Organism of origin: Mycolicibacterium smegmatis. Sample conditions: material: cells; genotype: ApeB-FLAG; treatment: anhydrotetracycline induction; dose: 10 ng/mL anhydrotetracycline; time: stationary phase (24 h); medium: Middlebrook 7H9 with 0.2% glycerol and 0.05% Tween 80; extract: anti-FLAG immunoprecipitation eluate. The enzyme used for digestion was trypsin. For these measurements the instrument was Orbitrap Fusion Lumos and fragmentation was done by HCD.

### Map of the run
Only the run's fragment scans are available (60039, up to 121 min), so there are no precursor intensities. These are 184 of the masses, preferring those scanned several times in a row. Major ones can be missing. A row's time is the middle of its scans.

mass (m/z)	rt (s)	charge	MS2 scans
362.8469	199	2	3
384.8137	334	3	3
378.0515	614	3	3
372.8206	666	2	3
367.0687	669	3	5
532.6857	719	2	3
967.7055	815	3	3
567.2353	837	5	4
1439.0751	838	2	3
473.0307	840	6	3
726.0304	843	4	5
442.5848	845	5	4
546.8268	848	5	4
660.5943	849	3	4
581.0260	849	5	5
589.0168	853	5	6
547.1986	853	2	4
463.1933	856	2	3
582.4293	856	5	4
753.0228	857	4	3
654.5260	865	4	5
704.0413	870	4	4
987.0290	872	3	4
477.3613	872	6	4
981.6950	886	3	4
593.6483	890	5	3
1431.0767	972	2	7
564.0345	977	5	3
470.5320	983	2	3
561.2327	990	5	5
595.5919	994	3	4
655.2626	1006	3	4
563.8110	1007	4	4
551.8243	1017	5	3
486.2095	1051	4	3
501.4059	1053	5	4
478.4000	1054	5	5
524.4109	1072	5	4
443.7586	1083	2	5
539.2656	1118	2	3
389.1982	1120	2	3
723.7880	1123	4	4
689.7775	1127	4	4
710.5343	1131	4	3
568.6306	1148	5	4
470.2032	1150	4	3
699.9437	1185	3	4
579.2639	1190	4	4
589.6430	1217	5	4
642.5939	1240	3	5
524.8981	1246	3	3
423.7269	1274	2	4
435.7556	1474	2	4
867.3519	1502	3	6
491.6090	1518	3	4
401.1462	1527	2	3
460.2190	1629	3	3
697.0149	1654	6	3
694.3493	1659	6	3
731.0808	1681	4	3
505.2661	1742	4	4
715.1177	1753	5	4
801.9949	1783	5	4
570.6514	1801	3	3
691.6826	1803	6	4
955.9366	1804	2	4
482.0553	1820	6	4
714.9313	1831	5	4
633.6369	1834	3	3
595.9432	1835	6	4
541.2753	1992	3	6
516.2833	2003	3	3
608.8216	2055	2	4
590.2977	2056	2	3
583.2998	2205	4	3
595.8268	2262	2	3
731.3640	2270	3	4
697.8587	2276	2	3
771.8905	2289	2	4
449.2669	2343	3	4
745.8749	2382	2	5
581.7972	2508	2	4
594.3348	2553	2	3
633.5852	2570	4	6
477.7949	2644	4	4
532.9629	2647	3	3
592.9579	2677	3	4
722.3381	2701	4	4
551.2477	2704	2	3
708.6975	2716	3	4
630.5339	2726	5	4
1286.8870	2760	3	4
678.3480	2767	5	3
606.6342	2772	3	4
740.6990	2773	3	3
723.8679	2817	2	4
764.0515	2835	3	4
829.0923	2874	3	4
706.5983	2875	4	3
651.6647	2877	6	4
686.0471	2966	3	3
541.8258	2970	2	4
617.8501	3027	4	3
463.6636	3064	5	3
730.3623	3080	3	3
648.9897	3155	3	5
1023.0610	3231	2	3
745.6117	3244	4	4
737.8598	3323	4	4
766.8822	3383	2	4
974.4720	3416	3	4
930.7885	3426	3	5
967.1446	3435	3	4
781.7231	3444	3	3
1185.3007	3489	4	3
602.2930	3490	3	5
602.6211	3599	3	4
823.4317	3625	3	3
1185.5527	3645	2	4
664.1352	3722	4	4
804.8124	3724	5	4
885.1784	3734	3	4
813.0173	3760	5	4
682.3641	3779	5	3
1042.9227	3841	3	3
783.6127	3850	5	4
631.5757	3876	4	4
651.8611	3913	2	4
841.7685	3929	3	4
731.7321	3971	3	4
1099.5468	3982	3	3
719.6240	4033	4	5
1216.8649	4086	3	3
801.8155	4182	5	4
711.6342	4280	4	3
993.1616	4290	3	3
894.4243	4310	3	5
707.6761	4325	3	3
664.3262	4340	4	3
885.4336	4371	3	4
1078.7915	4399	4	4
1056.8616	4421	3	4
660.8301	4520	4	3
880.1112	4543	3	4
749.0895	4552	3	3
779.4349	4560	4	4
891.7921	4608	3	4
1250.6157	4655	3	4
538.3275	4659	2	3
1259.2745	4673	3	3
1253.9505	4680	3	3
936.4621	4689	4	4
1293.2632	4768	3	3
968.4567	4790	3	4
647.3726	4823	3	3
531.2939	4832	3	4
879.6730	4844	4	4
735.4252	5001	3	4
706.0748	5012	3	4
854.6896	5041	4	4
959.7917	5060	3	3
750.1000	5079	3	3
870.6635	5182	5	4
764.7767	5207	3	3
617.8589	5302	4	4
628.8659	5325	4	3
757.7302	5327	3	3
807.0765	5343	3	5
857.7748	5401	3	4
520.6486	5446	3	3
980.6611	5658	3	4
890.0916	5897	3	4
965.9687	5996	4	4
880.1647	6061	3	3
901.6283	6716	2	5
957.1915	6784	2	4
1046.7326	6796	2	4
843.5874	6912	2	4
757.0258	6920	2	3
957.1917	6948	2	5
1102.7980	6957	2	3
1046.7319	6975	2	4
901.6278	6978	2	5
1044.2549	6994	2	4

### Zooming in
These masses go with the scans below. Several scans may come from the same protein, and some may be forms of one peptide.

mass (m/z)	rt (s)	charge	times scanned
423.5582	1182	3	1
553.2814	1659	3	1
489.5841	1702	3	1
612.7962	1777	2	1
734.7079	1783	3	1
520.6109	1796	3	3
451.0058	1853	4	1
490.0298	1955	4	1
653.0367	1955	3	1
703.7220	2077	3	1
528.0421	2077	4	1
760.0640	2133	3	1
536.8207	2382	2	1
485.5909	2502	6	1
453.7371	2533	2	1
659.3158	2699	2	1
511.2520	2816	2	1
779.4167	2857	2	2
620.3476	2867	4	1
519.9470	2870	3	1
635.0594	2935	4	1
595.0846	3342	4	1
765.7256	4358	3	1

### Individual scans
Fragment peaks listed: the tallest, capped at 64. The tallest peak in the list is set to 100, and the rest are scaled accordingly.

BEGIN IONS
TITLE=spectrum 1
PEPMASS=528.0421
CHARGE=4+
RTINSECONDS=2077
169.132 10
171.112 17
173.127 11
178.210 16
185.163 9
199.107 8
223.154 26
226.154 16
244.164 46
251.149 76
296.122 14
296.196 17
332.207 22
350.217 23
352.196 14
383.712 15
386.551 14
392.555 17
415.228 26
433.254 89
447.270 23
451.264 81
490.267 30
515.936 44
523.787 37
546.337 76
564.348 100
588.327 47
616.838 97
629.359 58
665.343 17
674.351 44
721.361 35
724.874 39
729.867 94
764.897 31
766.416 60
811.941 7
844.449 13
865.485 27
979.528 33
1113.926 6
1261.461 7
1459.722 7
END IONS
Marked peaks: 244.164 -> y2 +PK, 415.228 -> y4 +GN, 629.359 -> y6 +TI, 766.416 -> y7 +H, 383.712 -> y7 2+, 865.485 -> y8 +V, 979.528 -> y9 +N, 490.267 -> y9 2+, 588.327 -> y11 2+ +PV, 392.555 -> y11 3+, 616.838 -> y12 2+ +G, 674.351 -> y13 2+ +D, 724.874 -> y14 2+ +T, 515.936 -> y15 3+ +P, 251.149 -> b2 +HL, 350.217 -> b3 +V, 451.264 -> b4 +T, 564.348 -> b5 +L, 226.154 -> y2-H2O, 665.343 -> y13-H2O 2+, 332.207 -> b3-H2O, 546.337 -> b5-H2O, 223.154 -> a2, 523.787 -> precursor-NH3 4+, 171.112 -> int IG, 199.107 -> int PT, 352.196 -> int HTI
ID: HLVTLPTDGPVNVHTIGNPK
Match probability: 99%

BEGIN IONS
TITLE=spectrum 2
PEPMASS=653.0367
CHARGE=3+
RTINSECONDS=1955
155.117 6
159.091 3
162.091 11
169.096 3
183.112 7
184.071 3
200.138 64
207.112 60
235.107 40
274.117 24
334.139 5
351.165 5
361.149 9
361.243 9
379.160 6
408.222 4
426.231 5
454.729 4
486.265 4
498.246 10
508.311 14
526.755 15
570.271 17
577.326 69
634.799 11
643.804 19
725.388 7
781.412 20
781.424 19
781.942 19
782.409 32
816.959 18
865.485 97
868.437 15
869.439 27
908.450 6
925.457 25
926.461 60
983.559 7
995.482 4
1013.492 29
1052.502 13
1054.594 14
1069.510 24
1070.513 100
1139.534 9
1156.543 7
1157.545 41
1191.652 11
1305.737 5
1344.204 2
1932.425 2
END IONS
Marked peaks: 486.265 -> y6, 983.559 -> y10, 1054.594 -> y11 +A, 1191.652 -> y12 +H, 816.959 -> y17 2+, 865.485 -> y18 2+ +P, 577.326 -> y18 3+, 200.138 -> a2, 426.231 -> int PAGTV
ID: NIPAGTVIHAVELRPGGGAK
Match probability: 90%

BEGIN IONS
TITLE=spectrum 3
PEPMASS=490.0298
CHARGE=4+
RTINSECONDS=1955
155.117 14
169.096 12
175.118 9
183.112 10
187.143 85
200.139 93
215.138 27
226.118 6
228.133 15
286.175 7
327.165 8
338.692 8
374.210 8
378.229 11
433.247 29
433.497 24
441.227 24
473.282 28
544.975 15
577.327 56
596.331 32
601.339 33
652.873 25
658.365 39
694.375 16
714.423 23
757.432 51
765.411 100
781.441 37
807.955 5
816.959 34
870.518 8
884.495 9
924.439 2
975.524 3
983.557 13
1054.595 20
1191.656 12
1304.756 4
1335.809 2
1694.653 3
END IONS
Same neutral mass as scan 2, in a different charge state and at about the same time. Shared peaks include scan 2's y10, y11, y12, y17 2+ and y18 3+.
Marked peaks: 378.229 -> y8 2+, 884.495 -> y9 +E, 983.557 -> y10 +V, 1054.595 -> y11 +A, 1191.656 -> y12 +H, 596.331 -> y12 2+, 652.873 -> y13 2+ +I, 781.441 -> y16 2+ +GTV, 816.959 -> y17 2+ +A, 544.975 -> y17 3+, 577.327 -> y18 3+ +P, 433.247 -> y18 4+, 228.133 -> b2 +NI, 658.365 -> b13 2+, 807.955 -> y17-H2O 2+, 200.139 -> a2, 169.096 -> int PA, 226.118 -> int PAG, 327.165 -> int PAGT, 433.497 -> y18 4+ 13C
ID: NIPAGTVIHAVELRPGGGAK
Match probability: 99%
Another precursor seems to contribute: RYVPAAVIQAVQR, charge 3, m/z 490.96; its peaks: 175.118 -> y1, 473.282 -> y4, 601.339 -> y5, 714.423 -> y6, 757.432 -> b7, 870.518 -> b8

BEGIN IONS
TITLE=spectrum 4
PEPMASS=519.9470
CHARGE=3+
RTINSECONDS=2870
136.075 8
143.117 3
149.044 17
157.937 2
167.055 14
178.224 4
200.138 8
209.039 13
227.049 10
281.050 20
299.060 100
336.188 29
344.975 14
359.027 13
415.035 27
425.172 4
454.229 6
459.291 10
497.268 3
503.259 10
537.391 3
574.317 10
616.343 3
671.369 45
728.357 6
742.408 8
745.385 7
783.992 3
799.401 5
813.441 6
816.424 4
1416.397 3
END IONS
Marked peaks: 459.291 -> y4, 574.317 -> y5 +D, 671.369 -> y6 +P, 336.188 -> y6 2+, 742.408 -> y7 +A, 813.441 -> y8 +A, 503.259 -> b4, 616.343 -> b5 +I, 745.385 -> b6 +E, 816.424 -> b7 +A, 728.357 -> b6-NH3, 799.401 -> b7-NH3, 200.138 -> a2, 454.229 -> int PDLQ
ID: NLQFIEAAPDLQAK
Match probability: 99%

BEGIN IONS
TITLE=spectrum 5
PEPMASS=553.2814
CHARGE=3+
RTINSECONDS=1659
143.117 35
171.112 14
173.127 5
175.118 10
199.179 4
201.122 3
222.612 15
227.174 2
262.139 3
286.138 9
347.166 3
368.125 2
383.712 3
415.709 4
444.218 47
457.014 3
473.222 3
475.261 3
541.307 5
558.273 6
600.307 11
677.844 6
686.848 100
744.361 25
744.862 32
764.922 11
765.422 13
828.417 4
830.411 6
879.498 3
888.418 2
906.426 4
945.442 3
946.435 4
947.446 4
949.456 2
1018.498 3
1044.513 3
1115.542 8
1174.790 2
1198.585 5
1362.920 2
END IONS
Marked peaks: 175.118 -> y1 +R, 347.166 -> y3 +GD, 444.218 -> y4 +P, 222.612 -> y4 2+, 600.307 -> y6 +GV, 947.446 -> y9 +PSY, 1018.498 -> y10 +A, 686.848 -> y13 2+ +PTR, 744.361 -> y14 2+ +D, 171.112 -> b2 +GI, 286.138 -> b3 +D, 1115.542 -> b11, 558.273 -> b11 2+, 677.844 -> y13-H2O 2+, 143.117 -> a2, 744.862 -> y14 2+ 13C
ID: GIDPTRAPSYGVPGDR
Match probability: 99%

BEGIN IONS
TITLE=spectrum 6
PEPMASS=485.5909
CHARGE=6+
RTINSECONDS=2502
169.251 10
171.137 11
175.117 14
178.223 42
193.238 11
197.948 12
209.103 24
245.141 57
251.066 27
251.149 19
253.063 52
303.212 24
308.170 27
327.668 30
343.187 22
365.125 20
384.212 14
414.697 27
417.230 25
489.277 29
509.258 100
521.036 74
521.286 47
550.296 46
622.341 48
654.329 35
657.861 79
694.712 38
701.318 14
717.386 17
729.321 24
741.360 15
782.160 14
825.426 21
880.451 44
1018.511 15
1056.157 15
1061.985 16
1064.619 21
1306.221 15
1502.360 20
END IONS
Marked peaks: 175.117 -> y1 +R, 303.212 -> y2 +K, 489.277 -> y4 +GE, 245.141 -> y4 2+, 717.386 -> y6 +LD, 880.451 -> y7 +Y, 509.258 -> y8 2+ +H, 622.341 -> y10 2+ +LL, 657.861 -> y11 2+ +A, 308.170 -> b3 +VAH, 550.296 -> b5 +IE, 414.697 -> b7 2+ +YD, 741.360 -> b13 2+, 209.103 -> int AH, 251.149 -> int HI, 654.329 -> int PNRTAN
ID: VAHIEYDPNRTANIALLHYLDGEKR
Match probability: 99%

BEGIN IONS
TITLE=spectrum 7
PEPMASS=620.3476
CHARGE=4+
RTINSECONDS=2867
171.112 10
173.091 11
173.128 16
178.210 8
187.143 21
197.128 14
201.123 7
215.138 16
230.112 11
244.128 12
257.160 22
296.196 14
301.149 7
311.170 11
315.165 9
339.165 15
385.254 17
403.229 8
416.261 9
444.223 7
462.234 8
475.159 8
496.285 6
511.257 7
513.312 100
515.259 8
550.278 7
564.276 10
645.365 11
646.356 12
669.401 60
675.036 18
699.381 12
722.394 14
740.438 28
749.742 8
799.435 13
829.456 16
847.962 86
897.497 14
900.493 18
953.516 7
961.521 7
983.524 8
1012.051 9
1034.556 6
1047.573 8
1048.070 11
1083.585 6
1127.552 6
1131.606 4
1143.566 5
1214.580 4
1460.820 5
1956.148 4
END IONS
Marked peaks: 403.229 -> y4, 645.365 -> y6 +KN, 1034.556 -> y9 +EFI, 1460.820 -> y13, 799.435 -> y14 2+ +H, 847.962 -> y15 2+ +P, 897.497 -> y16 2+ +V, 961.521 -> y17 2+ +Q, 1012.051 -> y18 2+ +T, 675.036 -> y18 3+, 1047.573 -> y19 2+ +A, 722.394 -> y20 3+ +A, 215.138 -> b2 +LT, 201.123 -> y2-NH3, 197.128 -> b2-H2O, 296.196 -> b3-H2O, 187.143 -> a2, 301.149 -> int ATQ, 1048.070 -> y19 2+ 13C
ID: LTVAATQVPHAEILEFIKNGQAK
Match probability: 99%
Another precursor seems to contribute: TAAAFALAC(+57.02)DQAGVPLQR, charge 3, m/z 620.65; its peaks: 173.091 -> b2, 244.128 -> b3, 315.165 -> b4, 416.261 -> y3, 462.234 -> b5, 513.312 -> y4, 646.356 -> b7, 669.401 -> y6, 740.438 -> y7, 983.524 -> y9

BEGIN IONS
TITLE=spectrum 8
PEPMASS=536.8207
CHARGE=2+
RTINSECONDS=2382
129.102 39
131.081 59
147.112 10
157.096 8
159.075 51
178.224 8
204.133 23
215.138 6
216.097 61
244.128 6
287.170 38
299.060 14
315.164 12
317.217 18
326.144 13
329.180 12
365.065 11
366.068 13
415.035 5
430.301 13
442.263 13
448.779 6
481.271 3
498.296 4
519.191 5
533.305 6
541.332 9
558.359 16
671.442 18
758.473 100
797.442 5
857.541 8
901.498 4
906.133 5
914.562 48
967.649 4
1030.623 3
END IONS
Marked peaks: 147.112 -> y1 +K, 204.133 -> y2 +G, 317.217 -> y3 +L, 430.301 -> y4 +L, 558.359 -> y5 +Q, 671.442 -> y6 +I, 758.473 -> y7 +S, 857.541 -> y8 +V, 914.562 -> y9 +G, 159.075 -> b2 +SA, 216.097 -> b3 +G, 315.164 -> b4 +V, 129.102 -> y1-H2O, 541.332 -> y5-NH3, 448.779 -> y9-H2O 2+, 131.081 -> a2, 287.170 -> a4, 157.096 -> int GV, 244.128 -> int GVS, 329.180 -> int SIQ, 442.263 -> int SIQL
ID: SAGVSIQLLGK
Match probability: 99%

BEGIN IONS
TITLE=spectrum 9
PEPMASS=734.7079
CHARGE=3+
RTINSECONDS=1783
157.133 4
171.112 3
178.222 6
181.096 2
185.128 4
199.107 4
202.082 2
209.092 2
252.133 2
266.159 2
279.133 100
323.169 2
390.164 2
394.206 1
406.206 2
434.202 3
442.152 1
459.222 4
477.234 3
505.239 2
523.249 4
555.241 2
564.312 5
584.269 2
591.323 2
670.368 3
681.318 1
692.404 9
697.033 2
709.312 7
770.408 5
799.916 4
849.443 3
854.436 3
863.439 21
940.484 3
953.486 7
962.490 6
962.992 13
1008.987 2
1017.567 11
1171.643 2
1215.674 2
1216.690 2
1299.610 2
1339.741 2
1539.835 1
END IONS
Marked peaks: 279.133 -> y2 +PY, 477.234 -> y4 +PT, 185.128 -> b2 +AI, 564.312 -> b5 +IEH, 692.404 -> b6 +K, 1017.567 -> b9 +PVE, 1171.643 -> b11 +PG, 1339.741 -> b13 +PA, 670.368 -> b13 2+, 770.408 -> b15 2+ +AE, 863.439 -> b17 2+ +GE, 962.490 -> b19 2+ +PT, 459.222 -> y4-H2O, 854.436 -> b17-H2O 2+, 953.486 -> b19-H2O 2+, 157.133 -> a2, 171.112 -> int PT-CO, 181.096 -> int PT-H2O, 199.107 -> int PT, 252.133 -> int PGP, 266.159 -> int HK, 323.169 -> int PGPA, 394.206 -> int PGPAA, 523.249 -> int PGPAAE, 555.241 -> int PAAEGE, 962.992 -> b19 2+ 13C
ID: AIIEHKPVEPGPAAEGEPTPY
Match probability: 90%

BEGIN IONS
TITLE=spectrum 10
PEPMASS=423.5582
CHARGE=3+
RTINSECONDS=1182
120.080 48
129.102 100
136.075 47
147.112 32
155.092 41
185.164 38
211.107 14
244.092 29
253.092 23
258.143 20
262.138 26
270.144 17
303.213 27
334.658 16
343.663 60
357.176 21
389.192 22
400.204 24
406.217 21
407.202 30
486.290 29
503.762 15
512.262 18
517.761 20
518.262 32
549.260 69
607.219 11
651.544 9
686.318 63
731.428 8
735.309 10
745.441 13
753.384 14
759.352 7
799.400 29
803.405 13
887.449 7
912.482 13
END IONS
Marked peaks: 549.260 -> y5, 686.318 -> y6 +H, 343.663 -> y6 2+, 799.400 -> y7 +L, 400.204 -> y7 2+, 912.482 -> y8 +L, 357.176 -> b3 +LNE, 334.658 -> y6-H2O 2+, 512.262 -> y9-H2O 2+, 211.107 -> b2-NH3
ID: LNELLHSDATR
Match probability: 90%

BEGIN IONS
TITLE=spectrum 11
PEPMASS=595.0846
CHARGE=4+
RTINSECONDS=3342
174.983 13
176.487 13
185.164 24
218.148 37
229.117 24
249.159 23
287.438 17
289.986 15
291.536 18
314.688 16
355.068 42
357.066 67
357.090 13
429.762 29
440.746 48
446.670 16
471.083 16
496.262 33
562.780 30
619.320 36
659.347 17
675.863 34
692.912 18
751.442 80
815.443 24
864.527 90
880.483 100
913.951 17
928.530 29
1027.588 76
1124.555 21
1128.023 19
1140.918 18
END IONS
Marked peaks: 218.148 -> y2 +AK, 880.483 -> y8, 440.746 -> y8 2+, 1124.555 -> y10 +DE, 562.780 -> y10 2+, 619.320 -> y11 2+ +L, 675.863 -> y12 2+ +L, 751.442 -> b7, 864.527 -> b8 +I, 1027.588 -> b9 +Y, 496.262 -> y9-H2O 2+, 185.164 -> a2, 229.117 -> int DI
ID: VLVRPADIYLLDEPLSHLDAK
Match probability: 90%

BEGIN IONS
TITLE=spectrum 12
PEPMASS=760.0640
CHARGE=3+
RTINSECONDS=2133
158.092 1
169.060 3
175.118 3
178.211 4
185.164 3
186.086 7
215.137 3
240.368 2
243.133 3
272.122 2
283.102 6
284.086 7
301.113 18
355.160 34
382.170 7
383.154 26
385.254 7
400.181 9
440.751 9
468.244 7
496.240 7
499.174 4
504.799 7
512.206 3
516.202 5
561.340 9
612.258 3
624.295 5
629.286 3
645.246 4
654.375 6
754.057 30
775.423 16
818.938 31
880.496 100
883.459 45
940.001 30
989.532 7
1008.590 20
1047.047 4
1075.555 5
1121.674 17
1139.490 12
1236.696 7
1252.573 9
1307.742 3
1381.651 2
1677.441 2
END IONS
Marked peaks: 175.118 -> y1 +R, 385.254 -> y3 +PL, 880.496 -> y8, 440.751 -> y8 2+, 1008.590 -> y9 +K, 504.799 -> y9 2+, 1121.674 -> y10 +I, 561.340 -> y10 2+, 1236.696 -> y11 +D, 1307.742 -> y12 +A, 654.375 -> y12 2+, 775.423 -> y15 2+ +GAN, 818.938 -> y16 2+ +S, 883.459 -> y17 2+ +E, 940.001 -> y18 2+ +I, 989.532 -> y19 2+ +V, 1047.047 -> y20 2+ +D, 1075.555 -> y21 2+ +G, 186.086 -> b2 +QG, 301.113 -> b3 +D, 400.181 -> b4 +V, 169.060 -> b2-NH3, 283.102 -> b3-H2O, 284.086 -> b3-NH3, 382.170 -> b4-H2O, 383.154 -> b4-NH3, 496.240 -> b5-NH3, 624.295 -> b6-H2O, 1139.490 -> b12-H2O, 1252.573 -> b13-H2O, 1381.651 -> b14-NH3, 158.092 -> a2, 754.057 -> precursor-H2O 3+, 215.137 -> int IE-CO, 243.133 -> int IE, 272.122 -> int GDV
ID: QGDVIESGANADIKPGNNLPLR
Match probability: 99%

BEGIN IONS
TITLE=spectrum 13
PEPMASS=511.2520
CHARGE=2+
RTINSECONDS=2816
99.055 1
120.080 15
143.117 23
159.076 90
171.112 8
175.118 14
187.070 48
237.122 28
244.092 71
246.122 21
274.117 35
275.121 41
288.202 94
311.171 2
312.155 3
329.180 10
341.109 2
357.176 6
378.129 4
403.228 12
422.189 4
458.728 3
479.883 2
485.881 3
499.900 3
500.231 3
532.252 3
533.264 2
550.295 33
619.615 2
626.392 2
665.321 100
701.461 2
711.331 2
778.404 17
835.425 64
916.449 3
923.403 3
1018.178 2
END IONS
Marked peaks: 175.118 -> y1 +R, 288.202 -> y2 +I, 403.228 -> y3 +D, 550.295 -> y4 +F, 665.321 -> y5 +D, 778.404 -> y6 +L, 835.425 -> y7 +G, 187.070 -> b2 +DA, 244.092 -> b3 +G, 357.176 -> b4 +L, 533.264 -> y4-NH3, 159.076 -> a2, 329.180 -> a4, 143.117 -> int GL-CO, 171.112 -> int GL, 378.129 -> int DFD, 120.080 -> Imm-F
ID: DAGLDFDIR
Match probability: 99%

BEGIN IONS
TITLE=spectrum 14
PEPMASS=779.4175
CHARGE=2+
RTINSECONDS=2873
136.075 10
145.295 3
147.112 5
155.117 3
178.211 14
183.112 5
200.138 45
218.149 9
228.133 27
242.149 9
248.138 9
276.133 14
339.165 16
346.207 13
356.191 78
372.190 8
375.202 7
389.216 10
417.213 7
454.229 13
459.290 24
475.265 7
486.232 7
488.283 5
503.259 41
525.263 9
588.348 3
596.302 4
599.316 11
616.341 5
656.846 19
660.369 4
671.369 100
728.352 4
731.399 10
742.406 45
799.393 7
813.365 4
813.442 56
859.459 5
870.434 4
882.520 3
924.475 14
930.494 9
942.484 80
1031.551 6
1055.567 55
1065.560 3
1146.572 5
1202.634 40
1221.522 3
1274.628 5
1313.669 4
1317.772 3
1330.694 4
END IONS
The same neutral mass as scan 4, at another charge and at about the same time. Recurring here: that scan's b4, b5, y4, y6, y7 and y8.
Marked peaks: 147.112 -> y1 +K, 218.149 -> y2 +A, 346.207 -> y3 +Q, 459.290 -> y4 +L, 671.369 -> y6 +PD, 742.406 -> y7 +A, 813.442 -> y8 +A, 942.484 -> y9 +E, 1055.567 -> y10 +I, 1202.634 -> y11 +F, 1330.694 -> y12 +Q, 228.133 -> b2 +NL, 356.191 -> b3 +Q, 503.259 -> b4 +F, 616.341 -> b5 +I, 924.475 -> y9-H2O, 1313.669 -> y12-NH3, 656.846 -> y12-H2O 2+, 339.165 -> b3-NH3, 486.232 -> b4-NH3, 599.316 -> b5-NH3, 728.352 -> b6-NH3, 799.393 -> b7-NH3, 870.434 -> b8-NH3, 200.138 -> a2, 475.265 -> a4, 588.348 -> a5, 242.149 -> int LQ, 248.138 -> int QF-CO, 276.133 -> int QF, 389.216 -> int LQF, 454.229 -> int PDLQ, 525.263 -> int PDLQA
ID: NLQFIEAAPDLQAK
Match probability: 99%

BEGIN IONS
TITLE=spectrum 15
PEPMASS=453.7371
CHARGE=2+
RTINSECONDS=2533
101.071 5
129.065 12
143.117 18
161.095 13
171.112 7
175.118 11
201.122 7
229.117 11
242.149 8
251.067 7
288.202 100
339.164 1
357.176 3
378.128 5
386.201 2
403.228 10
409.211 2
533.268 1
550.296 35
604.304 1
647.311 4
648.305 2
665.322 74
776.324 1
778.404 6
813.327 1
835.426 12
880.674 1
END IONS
Against scan 13, the neutral mass is about 115.03 Da lighter. Recurring here: scan 13's y1, y2, y3, y4, y5, y6 and y7. Shifted by that mass: scan 13's b3 to 129.065 (b2 here), b4 to 242.149 (b3 here).
Marked peaks: 175.118 -> y1 +R, 288.202 -> y2 +I, 403.228 -> y3 +D, 550.296 -> y4 +F, 665.322 -> y5 +D, 778.404 -> y6 +L, 835.426 -> y7 +G, 129.065 -> b2 +AG, 242.149 -> b3 +L, 357.176 -> b4 +D, 386.201 -> y3-NH3, 533.268 -> y4-NH3, 647.311 -> y5-H2O, 409.211 -> y7-H2O 2+, 339.164 -> b4-H2O, 101.071 -> a2, 143.117 -> int GL-CO, 171.112 -> int GL, 201.122 -> int LD-CO, 229.117 -> int LD, 378.128 -> int DFD
ID: AGLDFDIR
Match probability: 99%

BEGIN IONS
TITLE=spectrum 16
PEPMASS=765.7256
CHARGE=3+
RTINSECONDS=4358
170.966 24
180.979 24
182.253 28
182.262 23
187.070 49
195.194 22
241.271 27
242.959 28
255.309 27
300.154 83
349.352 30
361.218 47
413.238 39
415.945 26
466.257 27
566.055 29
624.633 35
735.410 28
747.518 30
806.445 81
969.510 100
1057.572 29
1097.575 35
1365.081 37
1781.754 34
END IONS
Marked peaks: 361.218 -> y3 +VSR, 735.410 -> y6 +NFL, 806.445 -> y7 +A, 969.510 -> y8 +Y, 1097.575 -> y9 +Q, 187.070 -> b2 +DA, 300.154 -> b3 +L, 413.238 -> b4 +I
ID: DALIVESLENNQYANFLVSR
Match probability: 90%

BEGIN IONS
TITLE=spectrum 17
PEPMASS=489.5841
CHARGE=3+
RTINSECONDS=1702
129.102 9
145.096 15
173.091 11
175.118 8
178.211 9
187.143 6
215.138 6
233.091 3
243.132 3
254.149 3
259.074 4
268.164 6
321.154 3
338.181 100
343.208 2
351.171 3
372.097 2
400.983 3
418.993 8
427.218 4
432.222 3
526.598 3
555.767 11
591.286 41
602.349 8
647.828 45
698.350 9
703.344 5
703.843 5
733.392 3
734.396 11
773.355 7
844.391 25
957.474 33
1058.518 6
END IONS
Marked peaks: 175.118 -> y1 +R, 338.181 -> y2 +Y, 427.218 -> y6 2+, 555.767 -> y8 2+ +QE, 591.286 -> y9 2+ +A, 647.828 -> y10 2+ +L, 432.222 -> y10 3+, 698.350 -> y11 2+ +T, 173.091 -> b2 +AT, 321.154 -> y2-NH3, 268.164 -> b3-H2O, 145.096 -> a2, 187.143 -> int TL-CO, 215.138 -> int TL
ID: ATLAQERFPDYR
Match probability: 99%

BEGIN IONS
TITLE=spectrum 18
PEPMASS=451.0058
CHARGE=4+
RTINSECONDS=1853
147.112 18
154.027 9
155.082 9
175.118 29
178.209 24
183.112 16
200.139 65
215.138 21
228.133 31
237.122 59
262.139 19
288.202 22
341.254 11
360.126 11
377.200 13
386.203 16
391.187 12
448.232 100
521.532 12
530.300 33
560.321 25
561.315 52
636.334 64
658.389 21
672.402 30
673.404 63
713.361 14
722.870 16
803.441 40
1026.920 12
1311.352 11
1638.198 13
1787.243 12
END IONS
Marked peaks: 175.118 -> y1 +R, 288.202 -> y2 +I, 448.232 -> y3 +C(+57.02), 561.315 -> y4 +L, 803.441 -> y6 +EI, 530.300 -> y9 2+ +GAK, 341.254 -> b3 +LKV, 386.203 -> int GAKE
ID: LKVADNTGAKEILC(+57.02)IR
Match probability: 90%

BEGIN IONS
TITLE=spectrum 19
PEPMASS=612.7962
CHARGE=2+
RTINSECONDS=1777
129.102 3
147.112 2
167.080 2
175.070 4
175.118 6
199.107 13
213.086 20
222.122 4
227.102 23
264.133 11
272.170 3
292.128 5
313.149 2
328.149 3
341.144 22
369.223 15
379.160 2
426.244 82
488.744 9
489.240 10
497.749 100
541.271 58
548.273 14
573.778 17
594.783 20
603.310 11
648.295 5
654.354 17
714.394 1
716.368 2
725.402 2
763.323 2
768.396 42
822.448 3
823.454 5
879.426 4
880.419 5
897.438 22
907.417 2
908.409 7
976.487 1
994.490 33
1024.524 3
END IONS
Marked peaks: 175.118 -> y1 +R, 272.170 -> y2 +P, 369.223 -> y3 +P, 426.244 -> y4 +G, 541.271 -> y5 +D, 654.354 -> y6 +I, 768.396 -> y7 +N, 897.438 -> y8 +E, 994.490 -> y9 +P, 497.749 -> y9 2+, 548.273 -> y10 2+ +T, 328.149 -> b3 +(+42.01)-STP, 879.426 -> y8-H2O, 880.419 -> y8-NH3, 976.487 -> y9-H2O, 488.744 -> y9-H2O 2+, 489.240 -> y9-NH3 2+, 213.086 -> b2-H2O, 199.107 -> int TP, 227.102 -> int PE, 341.144 -> int PEN
ID: (+42.01)-STPENIDGPPR
Match probability: 99%

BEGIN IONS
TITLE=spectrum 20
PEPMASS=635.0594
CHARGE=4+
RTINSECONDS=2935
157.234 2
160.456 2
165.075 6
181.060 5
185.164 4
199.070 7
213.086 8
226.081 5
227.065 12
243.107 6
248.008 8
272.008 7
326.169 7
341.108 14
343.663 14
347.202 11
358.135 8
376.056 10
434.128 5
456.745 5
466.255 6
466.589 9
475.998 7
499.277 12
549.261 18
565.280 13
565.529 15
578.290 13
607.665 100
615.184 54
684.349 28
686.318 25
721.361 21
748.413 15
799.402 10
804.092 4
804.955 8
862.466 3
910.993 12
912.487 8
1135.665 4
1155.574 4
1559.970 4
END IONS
Relative to scan 10, this peptide measures about 1268.56 Da heavier. Shared peaks include that scan's y5, y6, y6 2+, y7 and y8.
Marked peaks: 347.202 -> y3 +ATR, 549.261 -> y5 +SD, 686.318 -> y6 +H, 343.663 -> y6 2+, 799.402 -> y7 +L, 912.487 -> y8 +L, 456.745 -> y8 2+, 1155.574 -> y10 +NE, 578.290 -> y10 2+, 466.255 -> y12 3+ +KL, 748.413 -> y13 2+ +V, 499.277 -> y13 3+, 804.955 -> y14 2+ +I, 862.466 -> y15 2+ +D, 910.993 -> y16 2+ +P, 607.665 -> y16 3+, 684.349 -> y18 3+ +DD, 227.065 -> b2-H2O, 341.108 -> b3-H2O, 213.086 -> int DP, 243.107 -> int NQ, 326.169 -> int PDI, 358.135 -> int DNQ, 466.589 -> y12 3+ 13C
ID: EDNQDDPDIVKLNELLHSDATR
Match probability: 99%

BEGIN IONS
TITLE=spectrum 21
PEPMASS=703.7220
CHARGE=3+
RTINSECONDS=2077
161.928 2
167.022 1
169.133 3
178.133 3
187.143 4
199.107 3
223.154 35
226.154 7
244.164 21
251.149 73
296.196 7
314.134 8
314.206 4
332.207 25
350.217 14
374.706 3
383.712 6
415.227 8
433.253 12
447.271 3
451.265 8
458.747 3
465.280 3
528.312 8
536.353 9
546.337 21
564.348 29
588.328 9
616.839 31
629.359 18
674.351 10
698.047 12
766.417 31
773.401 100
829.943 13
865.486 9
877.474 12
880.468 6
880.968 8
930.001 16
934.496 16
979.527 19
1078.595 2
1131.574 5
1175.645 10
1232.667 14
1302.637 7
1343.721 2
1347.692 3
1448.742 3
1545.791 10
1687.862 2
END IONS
The same neutral mass as scan 1, in a different charge state and at about the same time. Shared peaks include that scan's y6, y7, y7 2+, y8, y9, y11 2+, y12 2+ and y13 2+.
Marked peaks: 244.164 -> y2 +PK, 415.227 -> y4 +GN, 528.312 -> y5 +I, 629.359 -> y6 +T, 766.417 -> y7 +H, 383.712 -> y7 2+, 865.486 -> y8 +V, 979.527 -> y9 +N, 1078.595 -> y10 +V, 1175.645 -> y11 +P, 588.328 -> y11 2+, 1232.667 -> y12 +G, 616.839 -> y12 2+, 1347.692 -> y13 +D, 674.351 -> y13 2+, 1448.742 -> y14 +T, 1545.791 -> y15 +P, 773.401 -> y15 2+, 829.943 -> y16 2+ +L, 880.468 -> y17 2+ +T, 930.001 -> y18 2+ +V, 251.149 -> b2 +HL, 350.217 -> b3 +V, 451.265 -> b4 +T, 564.348 -> b5 +L, 877.474 -> b8 +PTD, 934.496 -> b9 +G, 1343.721 -> b13, 226.154 -> y2-H2O, 374.706 -> y7-H2O 2+, 332.207 -> b3-H2O, 546.337 -> b5-H2O, 458.747 -> b9-H2O 2+, 223.154 -> a2, 536.353 -> a5, 698.047 -> precursor-NH3 3+, 199.107 -> int PT, 296.196 -> int LVT-H2O, 314.134 -> int PTD, 314.206 -> int LVT, 880.968 -> y17 2+ 13C
ID: HLVTLPTDGPVNVHTIGNPK
Match probability: 99%

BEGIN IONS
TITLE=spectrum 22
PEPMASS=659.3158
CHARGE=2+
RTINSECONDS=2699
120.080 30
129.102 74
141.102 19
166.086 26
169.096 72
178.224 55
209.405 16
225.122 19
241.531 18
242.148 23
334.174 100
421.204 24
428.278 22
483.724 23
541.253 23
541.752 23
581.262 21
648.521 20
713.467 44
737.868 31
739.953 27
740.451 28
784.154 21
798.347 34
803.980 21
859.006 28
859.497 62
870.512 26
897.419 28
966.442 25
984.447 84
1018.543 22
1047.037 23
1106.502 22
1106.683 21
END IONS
Marked peaks: 166.086 -> y1 +F, 334.174 -> y3 +PA, 421.204 -> y4 +S, 798.347 -> b7, 897.419 -> b8 +V, 984.447 -> b9 +S, 541.253 -> b10 2+ +P, 966.442 -> b9-H2O, 483.724 -> b9-H2O 2+, 120.080 -> Imm-F, 541.752 -> b10 2+ 13C
ID: ERWPGGDVSPAF
Match probability: 90%

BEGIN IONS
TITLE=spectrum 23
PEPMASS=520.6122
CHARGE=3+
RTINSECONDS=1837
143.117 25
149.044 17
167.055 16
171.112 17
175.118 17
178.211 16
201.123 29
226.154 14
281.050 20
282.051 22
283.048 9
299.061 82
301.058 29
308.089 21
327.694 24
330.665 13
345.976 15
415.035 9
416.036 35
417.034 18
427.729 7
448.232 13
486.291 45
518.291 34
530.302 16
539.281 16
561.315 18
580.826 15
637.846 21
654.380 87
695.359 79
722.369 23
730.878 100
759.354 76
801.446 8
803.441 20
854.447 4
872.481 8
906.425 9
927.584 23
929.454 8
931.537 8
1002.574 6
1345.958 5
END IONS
Against scan 18, the neutral mass is about 241.18 Da lighter. Shared peaks include scan 18's y1, y3, y4, y6 and y9 2+.
Marked peaks: 175.118 -> y1 +R, 448.232 -> y3 +C(+57.02)I, 561.315 -> y4 +L, 803.441 -> y6 +EI, 931.537 -> y7 +K, 1002.574 -> y8 +A, 530.302 -> y9 2+ +G, 580.826 -> y10 2+ +T, 637.846 -> y11 2+ +N, 695.359 -> y12 2+ +D, 730.878 -> y13 2+ +A, 171.112 -> b2 +VA, 722.369 -> y13-NH3 2+, 143.117 -> a2
ID: VADNTGAKEILC(+57.02)IR
Match probability: 99%
Another precursor seems to contribute: C(+57.02)RVNSAAFPAPIEK, charge 3, m/z 520.60; its peaks: 486.291 -> y4, 654.380 -> y6, 759.354 -> b7, 801.446 -> y7, 872.481 -> y8, 906.425 -> b8

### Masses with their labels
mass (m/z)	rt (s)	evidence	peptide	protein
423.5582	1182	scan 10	LNELLHSDATR	Lipoprotein (A0QWT6)
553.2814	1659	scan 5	GIDPTRAPSYGVPGDR	Fimbrial assembly protein FimA (A0QT18)
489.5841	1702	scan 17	ATLAQERFPDYR	Fimbrial assembly protein FimA (A0QT18)
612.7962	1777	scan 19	(+42.01)-STPENIDGPPR	Lipoprotein (A0QWT6)
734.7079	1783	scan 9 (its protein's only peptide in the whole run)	AIIEHKPVEPGPAAEGEPTPY	Heme exporter protein D (A0R161) (rests on one peptide)
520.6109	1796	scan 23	VADNTGAKEILC(+57.02)IR	rplN
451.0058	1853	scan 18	LKVADNTGAKEILC(+57.02)IR	rplN
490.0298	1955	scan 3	NIPAGTVIHAVELRPGGGAK	rplB
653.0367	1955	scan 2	NIPAGTVIHAVELRPGGGAK	rplB
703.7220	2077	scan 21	HLVTLPTDGPVNVHTIGNPK	Lipoprotein (A0QWT6)
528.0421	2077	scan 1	HLVTLPTDGPVNVHTIGNPK	Lipoprotein (A0QWT6)
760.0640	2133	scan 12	QGDVIESGANADIKPGNNLPLR	rplB
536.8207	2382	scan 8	SAGVSIQLLGK	rplB
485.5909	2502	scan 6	VAHIEYDPNRTANIALLHYLDGEKR	rplB
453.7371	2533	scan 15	AGLDFDIR	Lipoprotein (A0QWT6)
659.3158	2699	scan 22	ERWPGGDVSPAF	Lipoprotein (A0QWT6)
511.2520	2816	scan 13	DAGLDFDIR	Lipoprotein (A0QWT6)
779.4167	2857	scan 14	NLQFIEAAPDLQAK	Lipoprotein (A0QWT6)
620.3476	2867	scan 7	LTVAATQVPHAEILEFIKNGQAK	Lipoprotein (A0QWT6)
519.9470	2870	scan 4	NLQFIEAAPDLQAK	Lipoprotein (A0QWT6)
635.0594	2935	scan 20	EDNQDDPDIVKLNELLHSDATR	Lipoprotein (A0QWT6)
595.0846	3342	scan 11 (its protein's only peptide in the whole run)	VLVRPADIYLLDEPLSHLDAK	Trehalose import ATP-binding protein SugC (A0QXE2) (rests on one peptide)
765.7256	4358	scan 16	DALIVESLENNQYANFLVSR	Lipoprotein (A0QWT6)

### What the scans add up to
- Scans 1, 4, 7, 10, 13, 14, 15, 16, 19, 20, 21 and 22: 10 peptides of Lipoprotein (MSMEG_3058, A0QWT6). These scans cover residues 2-12, 45-76, 165-198, 222-263 and 268-279 of its 279 residues.
- Scans 2, 3, 6, 8 and 12: 4 peptides of Large ribosomal subunit protein uL2 (rplB, A0QSD4). These scans cover residues 79-103, 113-154 and 158-168 of its 278 residues.
- Scans 5 and 17: 2 peptides of Fimbrial assembly protein FimA (MSMEG_1680, A0QT18). These scans cover residues 70-81 and 209-224 of its 224 residues.
- Scans 18 and 23: 2 peptides of Large ribosomal subunit protein uL14 (rplN, A0QSF9). These scans cover residues 8-23 of its 122 residues.